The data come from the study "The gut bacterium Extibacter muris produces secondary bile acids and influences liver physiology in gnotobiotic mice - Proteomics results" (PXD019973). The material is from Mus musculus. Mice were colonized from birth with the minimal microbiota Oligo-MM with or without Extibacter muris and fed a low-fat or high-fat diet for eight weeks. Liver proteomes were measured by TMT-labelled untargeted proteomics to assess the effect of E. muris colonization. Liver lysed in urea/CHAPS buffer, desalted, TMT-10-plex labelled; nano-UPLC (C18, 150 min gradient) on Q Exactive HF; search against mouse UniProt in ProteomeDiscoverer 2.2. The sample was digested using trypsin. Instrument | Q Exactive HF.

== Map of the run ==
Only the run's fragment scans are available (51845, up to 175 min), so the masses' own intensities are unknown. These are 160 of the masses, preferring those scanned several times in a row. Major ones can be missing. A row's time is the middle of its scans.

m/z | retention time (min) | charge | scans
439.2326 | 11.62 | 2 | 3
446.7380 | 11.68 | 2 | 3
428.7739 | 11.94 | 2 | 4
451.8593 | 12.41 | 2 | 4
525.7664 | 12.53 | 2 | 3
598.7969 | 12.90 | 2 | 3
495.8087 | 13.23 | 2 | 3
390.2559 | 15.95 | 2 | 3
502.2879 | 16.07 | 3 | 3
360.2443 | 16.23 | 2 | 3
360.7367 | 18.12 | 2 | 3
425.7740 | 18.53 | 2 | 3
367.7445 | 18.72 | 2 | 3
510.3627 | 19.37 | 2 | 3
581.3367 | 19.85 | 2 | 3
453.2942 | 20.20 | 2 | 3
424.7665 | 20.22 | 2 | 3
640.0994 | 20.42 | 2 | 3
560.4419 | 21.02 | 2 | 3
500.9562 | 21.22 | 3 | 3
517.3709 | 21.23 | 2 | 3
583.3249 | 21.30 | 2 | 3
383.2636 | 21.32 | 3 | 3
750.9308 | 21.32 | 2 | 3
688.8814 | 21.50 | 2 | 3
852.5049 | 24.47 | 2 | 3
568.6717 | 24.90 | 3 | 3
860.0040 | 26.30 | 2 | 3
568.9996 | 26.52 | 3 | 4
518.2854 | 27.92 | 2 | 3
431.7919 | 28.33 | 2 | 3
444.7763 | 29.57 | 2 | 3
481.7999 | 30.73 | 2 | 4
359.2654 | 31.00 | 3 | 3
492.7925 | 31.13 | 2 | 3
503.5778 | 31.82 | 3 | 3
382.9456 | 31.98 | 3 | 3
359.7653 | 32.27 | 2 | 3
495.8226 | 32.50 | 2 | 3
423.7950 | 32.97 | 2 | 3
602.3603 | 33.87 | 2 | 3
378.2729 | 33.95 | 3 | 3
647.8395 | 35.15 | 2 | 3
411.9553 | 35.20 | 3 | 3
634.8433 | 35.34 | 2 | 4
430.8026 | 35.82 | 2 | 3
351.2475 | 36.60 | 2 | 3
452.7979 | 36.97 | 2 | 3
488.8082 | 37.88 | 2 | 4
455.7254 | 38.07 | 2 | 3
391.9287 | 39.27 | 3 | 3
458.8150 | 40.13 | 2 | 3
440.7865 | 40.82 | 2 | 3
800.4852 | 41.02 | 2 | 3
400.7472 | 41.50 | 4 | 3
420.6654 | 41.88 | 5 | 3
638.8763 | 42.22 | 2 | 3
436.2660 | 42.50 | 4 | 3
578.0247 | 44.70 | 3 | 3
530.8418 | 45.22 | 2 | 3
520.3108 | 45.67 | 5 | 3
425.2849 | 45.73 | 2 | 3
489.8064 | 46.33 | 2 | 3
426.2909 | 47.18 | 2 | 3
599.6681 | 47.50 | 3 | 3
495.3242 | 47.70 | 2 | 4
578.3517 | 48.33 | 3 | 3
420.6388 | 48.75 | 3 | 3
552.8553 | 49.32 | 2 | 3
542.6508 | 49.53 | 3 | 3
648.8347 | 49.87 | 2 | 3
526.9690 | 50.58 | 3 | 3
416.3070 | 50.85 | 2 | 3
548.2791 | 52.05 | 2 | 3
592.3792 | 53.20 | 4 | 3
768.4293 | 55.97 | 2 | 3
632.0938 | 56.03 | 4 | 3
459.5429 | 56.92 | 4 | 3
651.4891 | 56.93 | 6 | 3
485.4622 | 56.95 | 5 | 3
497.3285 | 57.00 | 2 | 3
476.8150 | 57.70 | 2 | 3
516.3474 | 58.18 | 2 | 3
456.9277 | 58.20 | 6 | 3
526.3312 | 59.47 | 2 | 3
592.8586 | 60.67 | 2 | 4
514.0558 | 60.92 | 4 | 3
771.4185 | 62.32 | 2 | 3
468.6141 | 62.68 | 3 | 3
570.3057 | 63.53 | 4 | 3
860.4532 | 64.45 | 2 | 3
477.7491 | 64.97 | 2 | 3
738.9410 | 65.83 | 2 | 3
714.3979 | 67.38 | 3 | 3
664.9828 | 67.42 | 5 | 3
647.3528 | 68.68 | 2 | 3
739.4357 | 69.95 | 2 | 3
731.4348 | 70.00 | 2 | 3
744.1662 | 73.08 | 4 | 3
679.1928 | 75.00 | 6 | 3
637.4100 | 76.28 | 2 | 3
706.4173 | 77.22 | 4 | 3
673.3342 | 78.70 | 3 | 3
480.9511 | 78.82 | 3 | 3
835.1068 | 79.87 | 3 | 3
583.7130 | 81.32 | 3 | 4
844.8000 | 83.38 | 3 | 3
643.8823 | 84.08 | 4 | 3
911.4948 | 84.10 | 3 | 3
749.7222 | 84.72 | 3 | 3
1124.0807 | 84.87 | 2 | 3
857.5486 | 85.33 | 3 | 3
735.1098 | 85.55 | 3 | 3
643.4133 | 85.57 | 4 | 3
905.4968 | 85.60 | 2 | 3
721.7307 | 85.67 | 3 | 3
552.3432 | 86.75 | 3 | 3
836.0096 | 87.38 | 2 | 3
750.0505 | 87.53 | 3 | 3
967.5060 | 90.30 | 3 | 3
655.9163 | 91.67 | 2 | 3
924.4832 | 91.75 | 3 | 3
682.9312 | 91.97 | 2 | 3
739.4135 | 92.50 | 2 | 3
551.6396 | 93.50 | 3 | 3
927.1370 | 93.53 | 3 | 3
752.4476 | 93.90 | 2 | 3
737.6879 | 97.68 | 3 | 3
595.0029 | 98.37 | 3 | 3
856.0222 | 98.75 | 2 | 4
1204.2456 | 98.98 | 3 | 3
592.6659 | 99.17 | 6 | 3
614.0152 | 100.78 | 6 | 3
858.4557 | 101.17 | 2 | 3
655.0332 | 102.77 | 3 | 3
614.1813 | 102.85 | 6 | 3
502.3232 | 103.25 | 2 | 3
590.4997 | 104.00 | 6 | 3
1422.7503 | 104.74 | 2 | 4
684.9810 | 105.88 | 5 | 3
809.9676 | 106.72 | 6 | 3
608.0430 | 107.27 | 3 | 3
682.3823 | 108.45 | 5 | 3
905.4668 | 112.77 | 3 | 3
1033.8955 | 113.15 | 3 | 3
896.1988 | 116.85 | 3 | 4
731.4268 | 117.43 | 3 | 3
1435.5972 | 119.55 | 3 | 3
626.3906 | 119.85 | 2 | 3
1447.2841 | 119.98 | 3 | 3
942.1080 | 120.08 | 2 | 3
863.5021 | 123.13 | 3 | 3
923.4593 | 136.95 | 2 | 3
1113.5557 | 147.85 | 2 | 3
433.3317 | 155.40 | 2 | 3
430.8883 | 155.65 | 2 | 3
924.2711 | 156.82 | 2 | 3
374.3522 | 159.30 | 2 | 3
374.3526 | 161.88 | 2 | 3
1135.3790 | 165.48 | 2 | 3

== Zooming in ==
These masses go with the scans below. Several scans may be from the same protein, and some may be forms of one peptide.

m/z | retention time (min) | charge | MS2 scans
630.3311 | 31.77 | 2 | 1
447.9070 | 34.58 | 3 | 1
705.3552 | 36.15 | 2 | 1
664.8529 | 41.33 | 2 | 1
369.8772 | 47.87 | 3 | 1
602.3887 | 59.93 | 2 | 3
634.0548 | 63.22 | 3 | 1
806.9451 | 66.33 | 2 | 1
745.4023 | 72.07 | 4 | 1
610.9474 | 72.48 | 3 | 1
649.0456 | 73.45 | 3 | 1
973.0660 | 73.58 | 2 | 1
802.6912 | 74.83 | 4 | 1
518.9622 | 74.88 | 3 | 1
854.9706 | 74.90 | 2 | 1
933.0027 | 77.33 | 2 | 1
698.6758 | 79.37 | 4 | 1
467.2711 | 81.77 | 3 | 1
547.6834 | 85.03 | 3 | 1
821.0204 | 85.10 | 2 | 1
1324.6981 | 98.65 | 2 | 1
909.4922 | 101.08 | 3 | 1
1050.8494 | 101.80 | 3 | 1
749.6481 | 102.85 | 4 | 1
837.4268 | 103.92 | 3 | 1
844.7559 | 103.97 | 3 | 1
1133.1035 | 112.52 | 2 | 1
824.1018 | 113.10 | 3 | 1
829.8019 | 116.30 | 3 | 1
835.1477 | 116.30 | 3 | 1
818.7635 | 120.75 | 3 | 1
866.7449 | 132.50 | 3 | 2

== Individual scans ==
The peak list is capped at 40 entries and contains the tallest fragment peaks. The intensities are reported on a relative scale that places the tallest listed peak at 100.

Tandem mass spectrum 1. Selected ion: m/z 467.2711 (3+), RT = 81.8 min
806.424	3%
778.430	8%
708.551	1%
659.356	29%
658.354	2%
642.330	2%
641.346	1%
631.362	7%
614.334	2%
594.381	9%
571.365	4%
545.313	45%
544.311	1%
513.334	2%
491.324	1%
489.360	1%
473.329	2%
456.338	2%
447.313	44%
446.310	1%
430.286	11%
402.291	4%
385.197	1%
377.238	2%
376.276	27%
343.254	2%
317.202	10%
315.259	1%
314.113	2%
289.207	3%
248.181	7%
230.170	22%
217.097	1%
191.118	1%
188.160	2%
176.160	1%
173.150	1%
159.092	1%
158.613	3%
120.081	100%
Likeliest peptide: [+229.1629]-SLDNFFAK[+229.1629] (confidence 0.99)
Marked peaks:
120.081: immonium F
545.313: b(3)
447.313: y(2)
659.356: b(4)
376.276: y(1)
230.170: whole tag
430.286: b(2)
317.202: b(1)
594.381: y(3)
778.430: a(5)
631.362: a(4)
402.291: a(2)
806.424: b(5)
289.207: a(1)
642.330: b(4)-17
641.346: b(4)-18

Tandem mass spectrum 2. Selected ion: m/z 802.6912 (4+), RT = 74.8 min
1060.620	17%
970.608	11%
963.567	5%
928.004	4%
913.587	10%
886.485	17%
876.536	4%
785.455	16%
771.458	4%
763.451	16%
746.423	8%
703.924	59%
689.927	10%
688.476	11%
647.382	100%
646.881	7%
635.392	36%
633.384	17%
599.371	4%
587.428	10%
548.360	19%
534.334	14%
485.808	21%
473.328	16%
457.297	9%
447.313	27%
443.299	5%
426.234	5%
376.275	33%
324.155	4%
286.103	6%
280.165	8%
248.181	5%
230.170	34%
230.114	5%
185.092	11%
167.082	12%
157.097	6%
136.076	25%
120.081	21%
Likeliest peptide: [+229.1629]-K[+229.1629]TPQGPPEIYSDTQFPSLQSTAK[+229.1629] (confidence 0.99)
Marked peaks:
647.382: b(8)^2+
703.924: b(9)^2+
635.392: y(4)
230.170: whole tag
376.275: y(1)
447.313: y(2)
136.076: immonium Y
120.081: immonium F
485.808: b(5)^2+
548.360: y(3)
1060.620: y(8)
886.485: b(12)^2+
785.455: b(10)^2+
763.451: y(5)
534.334: b(6)^2+
167.082: int. PS-18
970.608: b(5)
185.092: int. PS
688.476: b(2)
587.428: b(1)
913.587: b(4)
457.297: b(4)^2+
746.423: y(5)-17
157.097: int. PS-28
963.567: y(7)
230.114: int. TQ
426.234: int. PSLQ
876.536: y(6)
324.155: int. PPE
928.004: b(13)-18^2+

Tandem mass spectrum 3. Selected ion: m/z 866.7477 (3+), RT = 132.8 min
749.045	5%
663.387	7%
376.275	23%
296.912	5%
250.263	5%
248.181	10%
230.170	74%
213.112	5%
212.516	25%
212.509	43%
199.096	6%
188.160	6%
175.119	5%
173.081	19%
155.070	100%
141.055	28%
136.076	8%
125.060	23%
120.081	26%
Likeliest peptide: unidentified

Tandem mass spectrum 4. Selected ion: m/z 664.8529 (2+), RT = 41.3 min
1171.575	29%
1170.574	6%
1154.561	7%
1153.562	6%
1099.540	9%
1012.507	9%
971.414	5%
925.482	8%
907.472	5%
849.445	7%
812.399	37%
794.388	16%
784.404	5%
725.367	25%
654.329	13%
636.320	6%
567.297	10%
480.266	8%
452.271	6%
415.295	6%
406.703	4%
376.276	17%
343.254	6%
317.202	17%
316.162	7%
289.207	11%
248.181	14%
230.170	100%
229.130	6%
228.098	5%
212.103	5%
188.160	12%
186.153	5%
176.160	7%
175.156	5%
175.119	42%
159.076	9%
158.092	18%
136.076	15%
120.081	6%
Likeliest peptide: [+229.1629]-SYSSASLASAR (confidence 0.99)
Marked peaks:
230.170: whole tag
175.119: y(1)
812.399: b(6)
725.367: b(5)
158.092: y(1)-17
317.202: b(1)
794.388: b(6)-18
136.076: immonium Y
654.329: b(4)
289.207: a(1)
567.297: b(3)
1012.507: y(10)
159.076: int. SA
480.266: b(2)
925.482: b(7)
849.445: y(9)
316.162: y(3)-17
452.271: a(2)
229.130: y(2)-17
636.320: b(4)-18
907.472: b(7)-18
784.404: a(6)

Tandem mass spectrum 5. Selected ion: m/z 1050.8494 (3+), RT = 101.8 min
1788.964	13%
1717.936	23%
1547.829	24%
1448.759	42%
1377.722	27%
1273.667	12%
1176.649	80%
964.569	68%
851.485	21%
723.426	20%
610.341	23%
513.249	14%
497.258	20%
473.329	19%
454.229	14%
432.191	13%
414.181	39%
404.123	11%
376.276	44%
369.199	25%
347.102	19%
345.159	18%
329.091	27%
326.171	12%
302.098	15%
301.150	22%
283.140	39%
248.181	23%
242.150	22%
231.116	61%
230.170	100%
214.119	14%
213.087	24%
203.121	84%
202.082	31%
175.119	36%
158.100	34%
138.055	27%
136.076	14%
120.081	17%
Likeliest peptide: MVNSVEGC[+57.0215]ADDALAGLVASNPDLQLLQGHR (confidence 0.99)
Marked peaks:
203.121: a(2)
1176.649: y(10)
964.569: y(8)
231.116: b(2)
1448.759: y(13)
283.140: int. VNS-18
414.181: b(4)-18
175.119: y(1)
202.082: int. NS
329.091: int. EGC[+57.0215]-18
1377.722: y(12)
369.199: y(3)
1547.829: y(14)
213.087: int. PD
1717.936: y(16)
610.341: y(5)
301.150: int. VNS
242.150: int. LQ
851.485: y(7)
723.426: y(6)
497.258: y(4)
347.102: int. EGC[+57.0215]
345.159: b(3)
302.098: int. ADD
454.229: int. PDLQ
214.119: int. VN
513.249: b(5)-18
432.191: b(4)
1788.964: y(17)
1273.667: y(11)-17
326.171: int. PDL
404.123: int. GC[+57.0215]AD

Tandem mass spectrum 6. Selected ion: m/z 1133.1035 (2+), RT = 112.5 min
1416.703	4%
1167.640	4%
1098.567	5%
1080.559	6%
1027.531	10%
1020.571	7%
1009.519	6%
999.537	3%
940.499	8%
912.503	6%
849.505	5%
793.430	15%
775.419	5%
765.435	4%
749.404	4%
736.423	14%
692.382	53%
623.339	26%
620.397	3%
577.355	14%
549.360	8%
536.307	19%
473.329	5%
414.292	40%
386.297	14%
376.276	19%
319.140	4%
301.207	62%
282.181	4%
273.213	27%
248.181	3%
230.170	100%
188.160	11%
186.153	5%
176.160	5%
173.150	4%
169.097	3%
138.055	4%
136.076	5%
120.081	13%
Likeliest peptide: [+229.1629]-ALYDTFSAFGNILSC[+57.0215]K[+229.1629] (confidence 0.99)
Marked peaks:
230.170: whole tag
301.207: b(1)
692.382: b(4)
414.292: b(2)
273.213: a(1)
623.339: y(3)
376.276: y(1)
536.307: y(2)
793.430: b(5)
386.297: a(2)
736.423: y(4)
577.355: b(3)
120.081: immonium F
1027.531: b(7)
940.499: b(6)
549.360: a(3)
1020.571: y(7)
1080.559: b(8)-18
1009.519: b(7)-18
912.503: a(6)
1098.567: b(8)
849.505: y(5)
136.076: immonium Y
775.419: b(5)-18
765.435: a(5)
1167.640: y(8)
319.140: int. FGN
1416.703: b(11)
999.537: a(7)

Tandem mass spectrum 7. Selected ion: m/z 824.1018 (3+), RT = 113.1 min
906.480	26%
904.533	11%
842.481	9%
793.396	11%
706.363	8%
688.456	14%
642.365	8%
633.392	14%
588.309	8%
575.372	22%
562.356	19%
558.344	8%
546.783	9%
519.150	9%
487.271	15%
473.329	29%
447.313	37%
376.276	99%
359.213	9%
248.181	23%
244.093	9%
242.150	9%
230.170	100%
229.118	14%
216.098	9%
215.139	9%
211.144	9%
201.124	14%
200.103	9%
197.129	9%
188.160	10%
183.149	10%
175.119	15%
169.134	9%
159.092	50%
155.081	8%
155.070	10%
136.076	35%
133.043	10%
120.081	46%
Likeliest peptide: [+229.1629]-TM[+15.9949]LDSLWAAAQEFQAWK[+229.1629] (confidence 0.90)
Marked peaks:
230.170: whole tag
376.276: y(1)
159.092: immonium W
120.081: immonium F
906.480: b(6)
562.356: y(2)
633.392: y(3)
793.396: b(5)
842.481: b(6)-64
706.363: b(4)
642.365: b(4)-64

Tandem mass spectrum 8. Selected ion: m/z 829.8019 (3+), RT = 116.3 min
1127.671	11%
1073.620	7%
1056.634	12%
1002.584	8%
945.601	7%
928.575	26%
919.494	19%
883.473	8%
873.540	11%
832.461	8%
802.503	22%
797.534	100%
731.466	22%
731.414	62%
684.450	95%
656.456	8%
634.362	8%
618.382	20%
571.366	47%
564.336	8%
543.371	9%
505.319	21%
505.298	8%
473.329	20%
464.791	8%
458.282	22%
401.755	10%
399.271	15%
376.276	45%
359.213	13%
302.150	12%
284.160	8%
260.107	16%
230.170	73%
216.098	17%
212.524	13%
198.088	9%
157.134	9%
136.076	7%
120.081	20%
Likeliest peptide: [+229.1629]-EVLLLMQALNTLSTPEEK[+229.1629] (confidence 0.90)
Marked peaks:
797.534: b(5)
684.450: b(4)
230.170: whole tag
731.414: y(4)
571.366: b(3)
376.276: y(1)
928.575: b(6)
458.282: b(2)
505.319: y(2)
919.494: y(6)
216.098: int. NT
260.107: int. MQ
359.213: b(1)
1056.634: b(7)
1127.671: b(8)
198.088: int. NT-18
543.371: a(3)
634.362: y(3)
832.461: y(5)
656.456: a(4)

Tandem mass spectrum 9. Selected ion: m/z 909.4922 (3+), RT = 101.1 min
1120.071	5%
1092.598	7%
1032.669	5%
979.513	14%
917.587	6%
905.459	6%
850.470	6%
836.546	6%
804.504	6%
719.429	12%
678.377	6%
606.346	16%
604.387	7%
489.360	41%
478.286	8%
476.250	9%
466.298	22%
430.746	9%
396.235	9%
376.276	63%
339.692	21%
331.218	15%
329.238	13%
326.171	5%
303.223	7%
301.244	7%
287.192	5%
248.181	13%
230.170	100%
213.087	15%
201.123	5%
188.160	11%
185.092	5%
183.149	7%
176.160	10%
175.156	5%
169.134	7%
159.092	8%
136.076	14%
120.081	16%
Likeliest peptide: [+229.1629]-TFQLMELYGREPDLSLDIK[+229.1629] (confidence 0.90)
Marked peaks:
230.170: whole tag
376.276: y(1)
489.360: y(2)
606.346: b(3)
120.081: immonium F
331.218: b(1)
213.087: int. PD
136.076: immonium Y
979.513: b(6)
719.429: b(4)
478.286: b(2)
604.387: y(3)
303.223: a(1)
1092.598: b(7)
917.587: y(6)
850.470: b(5)
804.504: y(5)
905.459: b(13)^2+
201.123: int. LS
326.171: int. PDL
185.092: int. PD-28

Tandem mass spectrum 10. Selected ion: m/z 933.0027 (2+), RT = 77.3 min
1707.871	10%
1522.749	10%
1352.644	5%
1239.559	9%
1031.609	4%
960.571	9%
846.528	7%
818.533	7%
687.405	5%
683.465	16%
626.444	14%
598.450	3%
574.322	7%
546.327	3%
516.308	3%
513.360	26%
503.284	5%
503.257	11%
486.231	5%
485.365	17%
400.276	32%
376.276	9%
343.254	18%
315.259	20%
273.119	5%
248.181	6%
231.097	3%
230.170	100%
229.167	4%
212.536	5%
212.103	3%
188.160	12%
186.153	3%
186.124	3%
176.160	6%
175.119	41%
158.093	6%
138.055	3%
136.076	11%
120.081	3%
Likeliest peptide: [+229.1629]-IGLLGYNATTENVDR (confidence 0.99)
Marked peaks:
230.170: whole tag
175.119: y(1)
400.276: b(2)
513.360: b(3)
315.259: a(1)
343.254: b(1)
485.365: a(3)
683.465: b(5)
626.444: b(4)
136.076: immonium Y
503.257: y(4)
1522.749: y(14)
960.571: b(7)
1239.559: y(11)
818.533: a(6)
846.528: b(6)
158.093: y(1)-17
1352.644: y(12)
486.231: y(4)-17
273.119: y(2)-17
1031.609: b(8)
598.450: a(4)
231.097: int. TE

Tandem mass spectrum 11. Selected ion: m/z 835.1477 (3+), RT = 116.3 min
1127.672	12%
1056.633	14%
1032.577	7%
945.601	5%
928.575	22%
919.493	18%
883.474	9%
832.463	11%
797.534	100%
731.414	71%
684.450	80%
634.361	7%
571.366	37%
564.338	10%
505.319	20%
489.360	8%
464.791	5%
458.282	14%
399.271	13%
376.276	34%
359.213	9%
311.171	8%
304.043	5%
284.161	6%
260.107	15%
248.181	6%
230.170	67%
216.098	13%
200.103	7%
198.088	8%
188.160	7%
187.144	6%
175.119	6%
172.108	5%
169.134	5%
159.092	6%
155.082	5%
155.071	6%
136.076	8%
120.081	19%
Compared with scan 8, this peptide measures about 16.04 Da heavier. Recurring here: that scan's b(4), b(5), y(1), y(2), y(3), y(4), y(5) and y(6).
Likeliest peptide: [+229.1629]-EVLLLM[+15.9949]QALNTLSTPEEK[+229.1629] (confidence 0.90)
Marked peaks:
797.534: b(5)
684.450: b(4)
731.414: y(4)
230.170: whole tag
571.366: b(3)
376.276: y(1)
505.319: y(2)
919.493: y(6)
458.282: b(2)
216.098: int. NT
832.463: y(5)
359.213: b(1)
198.088: int. NT-18
1032.577: y(7)
634.361: y(3)
200.103: int. QA
172.108: int. QA-28

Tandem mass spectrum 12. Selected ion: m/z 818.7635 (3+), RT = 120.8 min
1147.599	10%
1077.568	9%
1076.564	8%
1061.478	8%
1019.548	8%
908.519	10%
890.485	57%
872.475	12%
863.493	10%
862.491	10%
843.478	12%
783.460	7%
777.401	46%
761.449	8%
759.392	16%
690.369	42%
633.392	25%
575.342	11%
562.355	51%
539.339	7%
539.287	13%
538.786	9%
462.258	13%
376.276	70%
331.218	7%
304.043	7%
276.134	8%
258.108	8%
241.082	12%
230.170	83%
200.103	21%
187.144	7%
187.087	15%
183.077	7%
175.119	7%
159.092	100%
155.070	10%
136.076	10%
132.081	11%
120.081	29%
Against scan 7, the neutral mass is about 16.01 Da lighter. Shared peaks include scan 7's y(1), y(2) and y(3). Moved by the same mass: that scan's b(6) to 890.485.
Likeliest peptide: [+229.1629]-TMLDSLWAAAQEFQAWK[+229.1629] (confidence 0.90)
Marked peaks:
159.092: immonium W
230.170: whole tag
376.276: y(1)
890.485: b(6)
562.355: y(2)
777.401: b(5)
690.369: b(4)
120.081: immonium F
633.392: y(3)
200.103: int. AQ
759.392: b(5)-18
462.258: b(2)
872.475: b(6)-18
575.342: b(3)
863.493: a(6) 13C
1147.599: b(8)
908.519: y(5)
862.491: a(6)
1077.568: b(7) 13C
276.134: int. FQ
1076.564: b(7)
258.108: int. QE
761.449: y(4)
1019.548: y(6)-18
331.218: b(1)

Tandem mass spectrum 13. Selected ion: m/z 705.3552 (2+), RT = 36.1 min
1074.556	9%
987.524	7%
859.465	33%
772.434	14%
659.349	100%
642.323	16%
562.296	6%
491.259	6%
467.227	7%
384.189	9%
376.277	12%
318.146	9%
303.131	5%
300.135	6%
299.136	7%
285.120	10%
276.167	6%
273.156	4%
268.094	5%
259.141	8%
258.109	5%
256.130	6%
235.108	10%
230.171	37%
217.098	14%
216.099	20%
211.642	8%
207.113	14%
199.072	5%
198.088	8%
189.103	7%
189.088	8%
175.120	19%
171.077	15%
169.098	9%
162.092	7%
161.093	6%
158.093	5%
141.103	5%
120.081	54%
Likeliest peptide: no peptide assigned

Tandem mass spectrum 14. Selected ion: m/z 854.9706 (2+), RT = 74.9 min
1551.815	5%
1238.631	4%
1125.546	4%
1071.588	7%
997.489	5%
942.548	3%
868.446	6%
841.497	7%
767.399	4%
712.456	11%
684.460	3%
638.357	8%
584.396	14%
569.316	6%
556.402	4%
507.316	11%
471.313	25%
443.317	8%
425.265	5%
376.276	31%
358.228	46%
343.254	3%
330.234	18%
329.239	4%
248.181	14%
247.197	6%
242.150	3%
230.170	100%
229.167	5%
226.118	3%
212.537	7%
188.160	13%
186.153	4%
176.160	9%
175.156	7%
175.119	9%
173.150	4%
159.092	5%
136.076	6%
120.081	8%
Likeliest peptide: [+229.1629]-QLLQETEMMK[+229.1629] (confidence 0.99)
Marked peaks:
230.170: whole tag
358.228: b(1)
376.276: y(1)
471.313: b(2)
330.234: a(1)
584.396: b(3)
507.316: y(2)
712.456: b(4)
638.357: y(3)
443.317: a(2)
1071.588: b(7)
841.497: b(5)
868.446: y(5)
997.489: y(6)
1125.546: y(7)
767.399: y(4)
1238.631: y(8)
556.402: a(3)
942.548: b(6)
242.150: int. LQ
684.460: a(4)

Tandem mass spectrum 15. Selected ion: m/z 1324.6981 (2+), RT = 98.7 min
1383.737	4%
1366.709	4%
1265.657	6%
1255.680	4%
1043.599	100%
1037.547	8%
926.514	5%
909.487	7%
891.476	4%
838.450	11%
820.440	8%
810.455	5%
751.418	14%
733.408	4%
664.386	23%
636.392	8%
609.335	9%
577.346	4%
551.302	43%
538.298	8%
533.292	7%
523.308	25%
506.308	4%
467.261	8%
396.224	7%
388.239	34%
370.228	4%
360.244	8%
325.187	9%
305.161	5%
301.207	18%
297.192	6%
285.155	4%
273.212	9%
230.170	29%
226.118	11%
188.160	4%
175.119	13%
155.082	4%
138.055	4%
Likeliest peptide: [+229.1629]-ASYISSAQLDQPDPGAVAAAAIFR (confidence 0.99)
Marked peaks:
1043.599: y(11)
551.302: b(3)
388.239: b(2)
230.170: whole tag
523.308: a(3)
664.386: b(4)
301.207: b(1)
751.418: b(5)
175.119: y(1)
226.118: int. QP
838.450: b(6)
273.212: a(1)
325.187: int. PGAV
467.261: int. PGAVAA
820.440: b(6)-18
1037.547: b(8)
636.392: a(4)
360.244: a(2)
533.292: b(3)-18
909.487: b(7)
396.224: int. PGAVA
1265.657: b(10)
305.161: y(2)-17
810.455: a(6)
155.082: int. PG
285.155: int. AAAA
891.476: b(7)-18
733.408: b(5)-18
370.228: b(2)-18
506.308: y(4)
1255.680: y(13)
577.346: y(5)
1366.709: y(14)-17
1383.737: y(14)

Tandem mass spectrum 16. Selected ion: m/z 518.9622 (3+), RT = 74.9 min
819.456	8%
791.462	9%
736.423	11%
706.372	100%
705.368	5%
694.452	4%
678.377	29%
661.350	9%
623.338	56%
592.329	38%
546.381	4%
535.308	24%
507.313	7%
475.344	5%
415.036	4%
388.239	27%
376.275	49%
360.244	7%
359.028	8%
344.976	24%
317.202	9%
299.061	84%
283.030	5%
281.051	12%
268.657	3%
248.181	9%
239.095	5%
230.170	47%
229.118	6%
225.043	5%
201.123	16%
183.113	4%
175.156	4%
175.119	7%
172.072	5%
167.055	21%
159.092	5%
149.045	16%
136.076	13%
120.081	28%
Relative to scan 6, this peptide measures about 710.33 Da lighter. Recurring here: scan 6's y(1), y(3) and y(4). Shifted by that mass: scan 6's b(7) to 317.202 (b(1) here), b(8) to 388.239 (b(2) here), b(11) to 706.372 (b(5) here).
Likeliest peptide: [+229.1629]-SAFGNILSC[+57.0215]K[+229.1629] (confidence 0.99)
Marked peaks:
706.372: b(5)
623.338: y(3)
376.275: y(1)
230.170: whole tag
592.329: b(4)
678.377: a(5)
120.081: immonium F
388.239: b(2)
535.308: b(3)
201.123: int. LS
736.423: y(4)
317.202: b(1)
791.462: a(6)
819.456: b(6)
360.244: a(2)
507.313: a(3)
172.072: int. GN
183.113: int. LS-18
268.657: y(2)^2+

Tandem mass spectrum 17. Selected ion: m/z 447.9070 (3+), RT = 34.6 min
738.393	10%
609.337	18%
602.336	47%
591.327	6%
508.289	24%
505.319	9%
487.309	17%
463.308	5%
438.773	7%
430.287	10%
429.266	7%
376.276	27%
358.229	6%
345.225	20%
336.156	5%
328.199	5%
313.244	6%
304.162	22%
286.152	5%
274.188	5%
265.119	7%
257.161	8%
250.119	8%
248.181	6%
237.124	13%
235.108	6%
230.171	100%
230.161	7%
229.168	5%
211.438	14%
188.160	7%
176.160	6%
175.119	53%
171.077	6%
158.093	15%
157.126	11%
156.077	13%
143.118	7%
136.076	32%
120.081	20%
Likeliest peptide: K[+229.1629]EDMTYAVR (confidence 0.80); else [+229.1629]-KEDMTYAVR (confidence 0.20)
These differ only in where the modification sits.
Marked peaks (first sequence):
230.171: whole tag
175.119: y(1)
602.336: b(3)
136.076: immonium Y
508.289: y(4)
345.225: y(3)
609.337: y(5)
487.309: b(2)
158.093: y(1)-17
237.124: int. TY-28
257.161: y(2)-17
265.119: int. TY
591.327: y(5)-18
235.108: int. YA
336.156: int. TYA
328.199: y(3)-17
274.188: y(2)

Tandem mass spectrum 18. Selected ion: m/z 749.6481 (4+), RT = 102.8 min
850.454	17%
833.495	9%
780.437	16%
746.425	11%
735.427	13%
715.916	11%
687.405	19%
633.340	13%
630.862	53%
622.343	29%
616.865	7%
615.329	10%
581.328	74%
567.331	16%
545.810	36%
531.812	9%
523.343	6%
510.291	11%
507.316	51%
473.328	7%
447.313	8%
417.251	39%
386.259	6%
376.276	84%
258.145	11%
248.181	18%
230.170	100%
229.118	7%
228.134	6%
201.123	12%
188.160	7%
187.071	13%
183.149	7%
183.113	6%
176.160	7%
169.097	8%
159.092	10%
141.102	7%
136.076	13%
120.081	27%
Likeliest peptide: [+229.1629]-MK[+229.1629]DWAAVLGEADDGNLDLDMK[+229.1629] as its M+1 isotope (confidence 0.95)
Marked peaks:
230.170: whole tag
376.276: y(1)
581.328: b(6)^2+
630.862: b(7)^2+
507.316: y(2)
417.251: b(3)^2+
545.810: b(5)^2+
622.343: y(3)
687.405: b(8)^2+
850.454: y(5)
780.437: b(10)^2+
187.071: int. GE
735.427: y(4)
201.123: int. LD-28
715.916: b(9)^2+
510.291: b(4)^2+
159.092: immonium W
833.495: b(3)
229.118: int. LD
228.134: int. NL

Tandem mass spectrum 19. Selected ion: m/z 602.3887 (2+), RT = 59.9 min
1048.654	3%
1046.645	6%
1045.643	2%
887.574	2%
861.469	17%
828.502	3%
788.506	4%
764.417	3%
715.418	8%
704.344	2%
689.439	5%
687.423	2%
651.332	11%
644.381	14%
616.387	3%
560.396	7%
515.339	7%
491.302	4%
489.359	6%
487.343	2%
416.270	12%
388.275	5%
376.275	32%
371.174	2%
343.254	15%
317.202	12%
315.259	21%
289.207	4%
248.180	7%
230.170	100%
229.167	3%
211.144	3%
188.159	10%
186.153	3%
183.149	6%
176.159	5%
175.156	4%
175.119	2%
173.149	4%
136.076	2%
Likeliest peptide: [+229.1629]-SVVEALK[+229.1629] (confidence 0.99)
Marked peaks:
230.170: whole tag
376.275: y(1)
644.381: b(4)
317.202: b(1)
416.270: b(2)
715.418: b(5)
560.396: y(3)
515.339: b(3)
489.359: y(2)
388.275: a(2)
689.439: y(4)
289.207: a(1)
788.506: y(5)
828.502: b(6)
616.387: a(4)
687.423: a(5)
487.343: a(3)
887.574: y(6)

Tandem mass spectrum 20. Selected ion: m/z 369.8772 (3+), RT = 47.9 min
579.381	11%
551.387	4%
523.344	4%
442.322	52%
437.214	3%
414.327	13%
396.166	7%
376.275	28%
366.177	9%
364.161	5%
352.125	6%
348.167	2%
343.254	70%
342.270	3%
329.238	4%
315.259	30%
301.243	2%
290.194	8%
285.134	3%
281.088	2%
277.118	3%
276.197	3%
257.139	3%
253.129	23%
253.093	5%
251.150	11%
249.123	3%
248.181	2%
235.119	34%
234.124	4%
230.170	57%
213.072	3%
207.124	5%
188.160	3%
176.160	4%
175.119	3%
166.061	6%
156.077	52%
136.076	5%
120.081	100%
Likeliest peptide: [+229.1629]-LVHFEPH (confidence 0.90)
Marked peaks:
120.081: immonium F
343.254: b(1)
230.170: whole tag
156.077: y(1)
442.322: b(2)
235.119: y(2)-18
315.259: a(1)
253.129: y(2)
414.327: a(2)
579.381: b(3)
290.194: b(3)^2+
364.161: y(3)-18
551.387: a(3)
285.134: int. HF
249.123: int. FE-28
257.139: int. HF-28
277.118: int. FE

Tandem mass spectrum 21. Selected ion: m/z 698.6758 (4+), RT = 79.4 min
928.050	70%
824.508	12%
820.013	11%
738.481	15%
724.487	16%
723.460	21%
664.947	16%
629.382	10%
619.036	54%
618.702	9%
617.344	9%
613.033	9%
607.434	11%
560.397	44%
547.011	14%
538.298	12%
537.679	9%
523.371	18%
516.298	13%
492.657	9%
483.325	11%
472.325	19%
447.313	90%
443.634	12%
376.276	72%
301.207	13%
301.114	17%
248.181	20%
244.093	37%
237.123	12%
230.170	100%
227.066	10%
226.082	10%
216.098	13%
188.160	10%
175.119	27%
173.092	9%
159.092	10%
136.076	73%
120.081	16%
Likeliest peptide: [+229.1629]-K[+229.1629]TK[+229.1629]PVSFYTDITYLAK[+229.1629] (confidence 0.99)
Marked peaks:
230.170: whole tag
447.313: y(2)
136.076: immonium Y
376.276: y(1)
928.050: b(10)^2+
619.036: b(10)^3+
560.397: y(3)
723.460: y(4)
523.371: b(3)^2+
120.081: immonium F
664.947: b(6)^2+
738.481: b(7)^2+
547.011: b(8)^3+
443.634: b(6)^3+
824.508: y(5)
820.013: b(8)^2+
492.657: b(7)^3+

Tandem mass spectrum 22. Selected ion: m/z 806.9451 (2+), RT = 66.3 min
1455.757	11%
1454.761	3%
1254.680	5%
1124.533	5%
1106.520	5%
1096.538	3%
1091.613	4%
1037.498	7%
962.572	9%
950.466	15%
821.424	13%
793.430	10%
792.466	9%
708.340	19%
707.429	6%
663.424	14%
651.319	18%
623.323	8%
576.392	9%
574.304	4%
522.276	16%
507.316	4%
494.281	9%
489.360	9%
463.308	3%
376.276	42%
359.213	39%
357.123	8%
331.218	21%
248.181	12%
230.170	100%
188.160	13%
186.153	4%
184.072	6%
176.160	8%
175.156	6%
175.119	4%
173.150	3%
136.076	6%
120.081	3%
Likeliest peptide: [+229.1629]-EYEGLESSLK[+229.1629] (confidence 0.99)
Marked peaks:
230.170: whole tag
376.276: y(1)
359.213: b(1)
331.218: a(1)
708.340: b(4)
651.319: b(3)
522.276: b(2)
950.466: b(6)
663.424: y(4)
821.424: b(5)
793.430: a(5)
489.360: y(2)
962.572: y(7)
576.392: y(3)
792.466: y(5)
494.281: a(2)
623.323: a(3)
1037.498: b(7)
136.076: immonium Y
1254.680: y(9)
1106.520: b(8)-18
1124.533: b(8)
1091.613: y(8)
1096.538: a(8)

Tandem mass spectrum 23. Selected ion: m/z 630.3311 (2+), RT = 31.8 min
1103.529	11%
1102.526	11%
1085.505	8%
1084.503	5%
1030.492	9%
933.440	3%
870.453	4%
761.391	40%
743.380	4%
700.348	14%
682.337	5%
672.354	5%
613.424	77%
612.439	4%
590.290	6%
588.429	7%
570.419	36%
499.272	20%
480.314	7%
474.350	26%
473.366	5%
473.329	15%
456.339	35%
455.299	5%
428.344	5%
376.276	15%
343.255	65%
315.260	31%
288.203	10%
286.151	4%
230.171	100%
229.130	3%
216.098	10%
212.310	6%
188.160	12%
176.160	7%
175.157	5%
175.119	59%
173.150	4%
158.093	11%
Likeliest peptide: [+229.1629]-PGDGGSLGSGAR (confidence 0.90)
Marked peaks:
230.171: whole tag
175.119: y(1)
761.391: y(9)
499.272: b(3)
700.348: b(6)
158.093: y(1)-17
216.098: int. SGA
672.354: a(6)
682.337: b(6)-18
870.453: b(8)
743.380: y(9)-18
286.151: y(3)-17
229.130: y(2)-17
933.440: y(11)

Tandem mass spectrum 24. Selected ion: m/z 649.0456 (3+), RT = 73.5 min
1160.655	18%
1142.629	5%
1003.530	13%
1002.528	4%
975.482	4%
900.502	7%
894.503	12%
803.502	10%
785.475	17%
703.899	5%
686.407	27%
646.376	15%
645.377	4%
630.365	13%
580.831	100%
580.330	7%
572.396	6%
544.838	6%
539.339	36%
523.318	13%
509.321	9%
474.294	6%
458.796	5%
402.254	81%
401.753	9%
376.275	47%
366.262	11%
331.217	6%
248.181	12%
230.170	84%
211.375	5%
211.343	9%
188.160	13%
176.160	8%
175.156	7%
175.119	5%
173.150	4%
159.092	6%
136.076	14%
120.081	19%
Likeliest peptide: [+229.1629]-TK[+229.1629]DIEDVFYK[+229.1629] (confidence 0.99)
Marked peaks:
580.831: b(6)^2+
230.170: whole tag
402.254: b(3)^2+
376.275: y(1)
539.339: y(2)
686.407: y(3)
120.081: immonium F
1160.655: b(6)
785.475: y(4)
136.076: immonium Y
630.365: b(7)^2+
523.318: b(5)^2+
803.502: b(3)
900.502: y(5)
331.217: b(1)
703.899: b(8)^2+
1142.629: y(7)
458.796: b(4)^2+

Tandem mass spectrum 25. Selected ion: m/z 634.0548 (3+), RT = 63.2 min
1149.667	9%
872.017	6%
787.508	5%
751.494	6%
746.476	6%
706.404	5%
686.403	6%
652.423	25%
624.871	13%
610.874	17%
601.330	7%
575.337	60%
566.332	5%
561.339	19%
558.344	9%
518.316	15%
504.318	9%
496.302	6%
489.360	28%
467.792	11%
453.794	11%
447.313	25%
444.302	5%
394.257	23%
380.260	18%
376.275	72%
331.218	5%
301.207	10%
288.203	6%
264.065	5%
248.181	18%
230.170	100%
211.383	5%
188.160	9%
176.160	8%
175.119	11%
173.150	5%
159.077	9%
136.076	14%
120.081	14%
Likeliest peptide: [+229.1629]-AK[+229.1629]EFTNVYIK[+229.1629] (confidence 0.99)
Marked peaks:
230.170: whole tag
376.275: y(1)
575.337: b(6)^2+
489.360: y(2)
652.423: y(3)
394.257: b(3)^2+
518.316: b(5)^2+
120.081: immonium F
136.076: immonium Y
624.871: b(7)^2+
467.792: b(4)^2+
301.207: b(1)
1149.667: b(6)
751.494: y(4)
706.404: b(8)^2+
566.332: b(6)-18^2+
787.508: b(3)

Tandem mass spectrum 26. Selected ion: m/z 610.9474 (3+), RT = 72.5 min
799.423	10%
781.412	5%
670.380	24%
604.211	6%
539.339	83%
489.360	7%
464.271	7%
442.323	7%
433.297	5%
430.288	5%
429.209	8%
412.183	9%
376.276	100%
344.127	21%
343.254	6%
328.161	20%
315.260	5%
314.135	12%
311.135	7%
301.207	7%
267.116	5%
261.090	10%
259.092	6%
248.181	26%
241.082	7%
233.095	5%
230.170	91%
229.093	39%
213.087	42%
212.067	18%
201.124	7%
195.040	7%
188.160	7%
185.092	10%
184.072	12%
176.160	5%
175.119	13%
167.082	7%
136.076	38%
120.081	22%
Likeliest peptide: NNVTPDMMEEMYK[+229.1629] (confidence 0.99)
Marked peaks:
376.276: y(1)
230.170: whole tag
539.339: y(2)
213.087: int. PD
229.093: b(2)
136.076: immonium Y
670.380: y(3)
344.127: int. PDM
328.161: b(3)
212.067: b(2)-17
314.135: int. TPD
185.092: int. PD-28
799.423: y(4)
261.090: int. ME
412.183: b(4)-17
429.209: b(4)
201.124: int. VT
311.135: b(3)-17
241.082: int. EE-18
259.092: int. EE
604.211: int. PDMME
233.095: int. ME-28
781.412: y(4)-18

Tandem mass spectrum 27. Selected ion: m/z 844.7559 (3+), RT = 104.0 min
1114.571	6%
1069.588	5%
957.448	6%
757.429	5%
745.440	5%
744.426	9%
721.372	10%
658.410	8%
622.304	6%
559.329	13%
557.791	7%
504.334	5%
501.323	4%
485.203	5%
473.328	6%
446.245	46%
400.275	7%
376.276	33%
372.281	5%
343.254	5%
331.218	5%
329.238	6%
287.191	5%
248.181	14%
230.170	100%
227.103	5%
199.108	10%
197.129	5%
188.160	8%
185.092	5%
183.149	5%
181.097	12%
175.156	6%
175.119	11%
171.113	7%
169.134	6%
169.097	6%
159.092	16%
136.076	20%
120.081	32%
Likeliest peptide: [+229.1629]-TDLPTWSAAMDAGLESMQK[+229.1629] with a sodium ion in place of a proton (+21.982 Da) (unlocalised) (confidence 0.40)
Marked peaks:
230.170: whole tag
446.245: b(2)
376.276: y(1)
159.092: immonium W
559.329: b(3)
557.791: y(8)^2+
1114.571: y(8)
504.334: y(2)
757.429: b(5)
331.218: b(1)

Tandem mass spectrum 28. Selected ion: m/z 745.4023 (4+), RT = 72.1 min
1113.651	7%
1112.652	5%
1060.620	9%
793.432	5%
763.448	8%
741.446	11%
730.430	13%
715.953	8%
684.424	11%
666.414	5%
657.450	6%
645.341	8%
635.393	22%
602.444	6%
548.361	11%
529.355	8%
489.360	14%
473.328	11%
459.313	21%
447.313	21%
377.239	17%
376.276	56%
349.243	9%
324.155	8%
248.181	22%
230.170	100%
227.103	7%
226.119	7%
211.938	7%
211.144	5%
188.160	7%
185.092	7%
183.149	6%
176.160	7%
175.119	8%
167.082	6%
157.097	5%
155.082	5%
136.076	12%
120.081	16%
Against scan 2, this peptide measures about 229.16 Da lighter. The peaks in common include scan 2's y(1), y(2), y(3), y(4), y(5) and y(8). Moved by the same mass: that scan's b(2) to 459.313, b(4) to 684.424, b(5) to 741.446.
Likeliest peptide: K[+229.1629]TPQGPPEIYSDTQFPSLQSTAK[+229.1629] (confidence 0.70); else [+229.1629]-KTPQGPPEIYSDTQFPSLQSTAK[+229.1629] (confidence 0.15)
These differ only in where the modification sits.
Marked peaks (first sequence):
230.170: whole tag
376.276: y(1)
635.393: y(4)
459.313: b(2)
447.313: y(2)
120.081: immonium F
136.076: immonium Y
741.446: b(5)
548.361: y(3)
684.424: b(4)
1060.620: y(8)
763.448: y(5)
324.155: int. PPE
666.414: b(4)-18

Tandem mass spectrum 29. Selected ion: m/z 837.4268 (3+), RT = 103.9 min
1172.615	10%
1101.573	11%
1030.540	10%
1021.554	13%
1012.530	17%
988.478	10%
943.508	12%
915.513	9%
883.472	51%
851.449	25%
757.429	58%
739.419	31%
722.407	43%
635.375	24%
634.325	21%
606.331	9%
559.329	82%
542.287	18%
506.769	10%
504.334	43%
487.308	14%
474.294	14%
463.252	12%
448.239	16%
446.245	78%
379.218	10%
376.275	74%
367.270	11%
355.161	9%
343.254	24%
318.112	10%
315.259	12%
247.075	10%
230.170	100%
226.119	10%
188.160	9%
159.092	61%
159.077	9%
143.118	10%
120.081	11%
Likeliest peptide: [+229.1629]-TDLPTWSAAMDAGLESMQK[+229.1629] (confidence 0.99)
Marked peaks:
230.170: whole tag
559.329: b(3)
446.245: b(2)
376.275: y(1)
159.092: immonium W
757.429: b(5)
722.407: y(4)
504.334: y(2)
739.419: b(5)-18
851.449: y(5)
635.375: y(3)
1012.530: b(7)-18
487.308: y(2)-17
1021.554: y(7)
943.508: b(6)
1101.573: b(8)
318.112: int. AMD
1172.615: b(9)
1030.540: b(7)
247.075: int. MD
159.077: int. SA
915.513: a(6)

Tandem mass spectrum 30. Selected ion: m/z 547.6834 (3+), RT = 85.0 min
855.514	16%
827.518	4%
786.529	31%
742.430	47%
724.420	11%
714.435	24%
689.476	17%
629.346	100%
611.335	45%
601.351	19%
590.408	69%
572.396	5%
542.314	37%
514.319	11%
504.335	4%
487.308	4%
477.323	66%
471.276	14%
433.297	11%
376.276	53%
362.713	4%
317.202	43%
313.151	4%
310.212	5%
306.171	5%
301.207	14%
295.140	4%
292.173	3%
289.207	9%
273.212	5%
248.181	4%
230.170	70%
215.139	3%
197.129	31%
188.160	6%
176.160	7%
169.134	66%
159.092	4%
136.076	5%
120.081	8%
Likeliest peptide: [+229.1629]-SPGASLLPVLTK[+229.1629] (confidence 0.99)
Marked peaks:
629.346: b(5)
230.170: whole tag
590.408: y(3)
477.323: y(2)
169.134: int. PV-28
376.276: y(1)
742.430: b(6)
611.335: b(5)-18
317.202: b(1)
542.314: b(4)
786.529: y(5)
197.129: int. PV
714.435: a(6)
601.351: a(5)
689.476: y(4)
855.514: b(7)
471.276: b(3)
514.319: a(4)
724.420: b(6)-18
289.207: a(1)
572.396: y(3)-18
310.212: int. LPV
827.518: a(7)
313.151: int. PGAS
215.139: int. LT

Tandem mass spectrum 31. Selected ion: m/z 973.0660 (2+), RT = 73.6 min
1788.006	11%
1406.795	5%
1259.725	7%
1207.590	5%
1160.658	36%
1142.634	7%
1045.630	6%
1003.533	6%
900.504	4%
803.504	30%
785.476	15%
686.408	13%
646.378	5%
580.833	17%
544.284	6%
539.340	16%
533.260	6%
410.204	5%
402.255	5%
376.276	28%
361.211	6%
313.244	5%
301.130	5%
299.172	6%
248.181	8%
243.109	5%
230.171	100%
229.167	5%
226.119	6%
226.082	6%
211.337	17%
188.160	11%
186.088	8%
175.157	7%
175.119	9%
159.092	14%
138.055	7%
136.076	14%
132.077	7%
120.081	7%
Same neutral mass as scan 24, in a different charge state and at about the same time. Recurring here: scan 24's b(6), b(6)^2+, y(1), y(2), y(3), y(4), y(5) and y(7).
Likeliest peptide: [+229.1629]-TK[+229.1629]DIEDVFYK[+229.1629] (confidence 0.99)
Marked peaks:
230.171: whole tag
1160.658: b(6)
803.504: b(3)
376.276: y(1)
580.833: b(6)^2+
539.340: y(2)
785.476: y(4)
136.076: immonium Y
686.408: y(3)
1259.725: b(7)
1142.634: y(7)
120.081: immonium F
1045.630: b(5)
1406.795: b(8)
900.504: y(5)

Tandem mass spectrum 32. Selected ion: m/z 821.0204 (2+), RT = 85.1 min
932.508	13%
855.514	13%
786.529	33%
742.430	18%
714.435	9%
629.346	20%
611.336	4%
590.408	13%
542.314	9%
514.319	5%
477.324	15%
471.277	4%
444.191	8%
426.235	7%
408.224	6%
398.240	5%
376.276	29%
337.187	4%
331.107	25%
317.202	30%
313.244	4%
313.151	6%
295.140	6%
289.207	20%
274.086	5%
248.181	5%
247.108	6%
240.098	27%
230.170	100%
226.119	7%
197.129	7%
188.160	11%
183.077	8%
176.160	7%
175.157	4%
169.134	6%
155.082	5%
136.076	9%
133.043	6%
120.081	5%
The same neutral mass as scan 30, in a different charge state and at about the same time. Recurring here: that scan's b(4), b(5), b(6), b(7), y(1), y(2), y(3) and y(5).
Likeliest peptide: [+229.1629]-SPGASLLPVLTK[+229.1629] (confidence 0.99)
Marked peaks:
230.170: whole tag
786.529: y(5)
317.202: b(1)
376.276: y(1)
629.346: b(5)
289.207: a(1)
742.430: b(6)
477.324: y(2)
590.408: y(3)
855.514: b(7)
714.435: a(6)
542.314: b(4)
226.119: int. PGA
426.235: int. PGASL
313.151: int. PGAS
514.319: a(4)
471.277: b(3)
611.336: b(5)-18

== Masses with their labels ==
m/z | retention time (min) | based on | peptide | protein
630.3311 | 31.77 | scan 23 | [+229.1629]-PGDGGSLGSGAR | Cdv3
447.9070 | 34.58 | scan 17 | K[+229.1629]EDMTYAVR (site uncertain) | Srsf1
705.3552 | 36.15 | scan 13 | unknown | -
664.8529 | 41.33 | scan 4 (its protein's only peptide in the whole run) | [+229.1629]-SYSSASLASAR | UPF0688 protein C1orf174 homolog (Q80WR5) (rests on one peptide)
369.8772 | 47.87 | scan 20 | [+229.1629]-LVHFEPH | Mtarc1
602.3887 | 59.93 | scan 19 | [+229.1629]-SVVEALK[+229.1629] | Mrrf
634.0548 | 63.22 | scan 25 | [+229.1629]-AK[+229.1629]EFTNVYIK[+229.1629] | Pabpc1
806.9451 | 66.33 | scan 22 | [+229.1629]-EYEGLESSLK[+229.1629] | Mia2
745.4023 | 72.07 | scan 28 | K[+229.1629]TPQGPPEIYSDTQFPSLQSTAK[+229.1629] (site uncertain) | Cdv3
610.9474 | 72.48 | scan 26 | NNVTPDMMEEMYK[+229.1629] | Rpl5
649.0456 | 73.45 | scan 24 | [+229.1629]-TK[+229.1629]DIEDVFYK[+229.1629] | Srsf1
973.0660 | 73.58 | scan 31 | [+229.1629]-TK[+229.1629]DIEDVFYK[+229.1629] | Srsf1
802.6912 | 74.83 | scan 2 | [+229.1629]-K[+229.1629]TPQGPPEIYSDTQFPSLQSTAK[+229.1629] | Cdv3
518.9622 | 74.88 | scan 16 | [+229.1629]-SAFGNILSC[+57.0215]K[+229.1629] | Pabpc1
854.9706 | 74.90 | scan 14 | [+229.1629]-QLLQETEMMK[+229.1629] | Mia2
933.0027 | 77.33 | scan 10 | [+229.1629]-IGLLGYNATTENVDR | Agxt
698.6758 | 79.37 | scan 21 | [+229.1629]-K[+229.1629]TK[+229.1629]PVSFYTDITYLAK[+229.1629] | Agxt
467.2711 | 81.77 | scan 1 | [+229.1629]-SLDNFFAK[+229.1629] | Cdv3
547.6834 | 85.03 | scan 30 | [+229.1629]-SPGASLLPVLTK[+229.1629] | Tkfc
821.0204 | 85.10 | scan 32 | [+229.1629]-SPGASLLPVLTK[+229.1629] | Tkfc
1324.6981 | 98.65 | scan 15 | [+229.1629]-ASYISSAQLDQPDPGAVAAAAIFR | Tkfc
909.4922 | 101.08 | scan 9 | [+229.1629]-TFQLMELYGREPDLSLDIK[+229.1629] | Mup3
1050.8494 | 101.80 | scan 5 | MVNSVEGC[+57.0215]ADDALAGLVASNPDLQLLQGHR | Tkfc
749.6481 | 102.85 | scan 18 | [+229.1629]-MK[+229.1629]DWAAVLGEADDGNLDLDMK[+229.1629] as its M+1 isotope | Mia2
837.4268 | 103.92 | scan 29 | [+229.1629]-TDLPTWSAAMDAGLESMQK[+229.1629] | Tkfc
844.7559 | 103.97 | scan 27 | [+229.1629]-TDLPTWSAAMDAGLESMQK[+229.1629] with a sodium ion in place of a proton (+21.982 Da) (unlocalised) (only a guess) | Tkfc, if the peptide is right
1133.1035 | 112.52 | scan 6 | [+229.1629]-ALYDTFSAFGNILSC[+57.0215]K[+229.1629] | Pabpc1
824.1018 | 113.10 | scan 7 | [+229.1629]-TM[+15.9949]LDSLWAAAQEFQAWK[+229.1629] | Tkfc
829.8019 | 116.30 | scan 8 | [+229.1629]-EVLLLMQALNTLSTPEEK[+229.1629] | Txlng
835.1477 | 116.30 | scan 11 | [+229.1629]-EVLLLM[+15.9949]QALNTLSTPEEK[+229.1629] | Txlng
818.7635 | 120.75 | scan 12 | [+229.1629]-TMLDSLWAAAQEFQAWK[+229.1629] | Tkfc
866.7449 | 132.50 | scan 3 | unknown | -

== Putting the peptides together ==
- Scans 1, 2, 23 and 28: 3 peptides of Protein CDV3 (Cdv3, Q4VAA2). These scans cover residues 8-15, 46-57 and 204-226 of its 281 residues.
- Scans 5, 7, 12, 15, 29, 30 and 32: 5 peptides of Triokinase/FMN cyclase (Tkfc, Q8VC30). These scans cover residues 6-35, 466-484, 494-522 and 544-567 of its 578 residues. Scan 27 may belong here too.
- Scans 6, 16 and 25: 3 peptides of Polyadenylate-binding protein 1 (Pabpc1, P29341). These scans cover residues 114-129 and 187-196 of its 636 residues.
- Scans 10 and 21: 2 peptides of Alanine--glyoxylate aminotransferase (Agxt, O35423). These scans cover residues 256-271 and 383-397 of its 414 residues.
- Scans 14, 18 and 22: 3 peptides of Melanoma inhibitory activity protein 2 (Mia2, Q91ZV0). These scans cover residues 692-701, 821-830 and 871-891 of its 1396 residues.
- Scans 17, 24 and 31: 2 peptides of Serine/arginine-rich splicing factor 1 (Srsf1, Q6PDM2). These scans cover residues 29-38 and 165-173 of its 248 residues.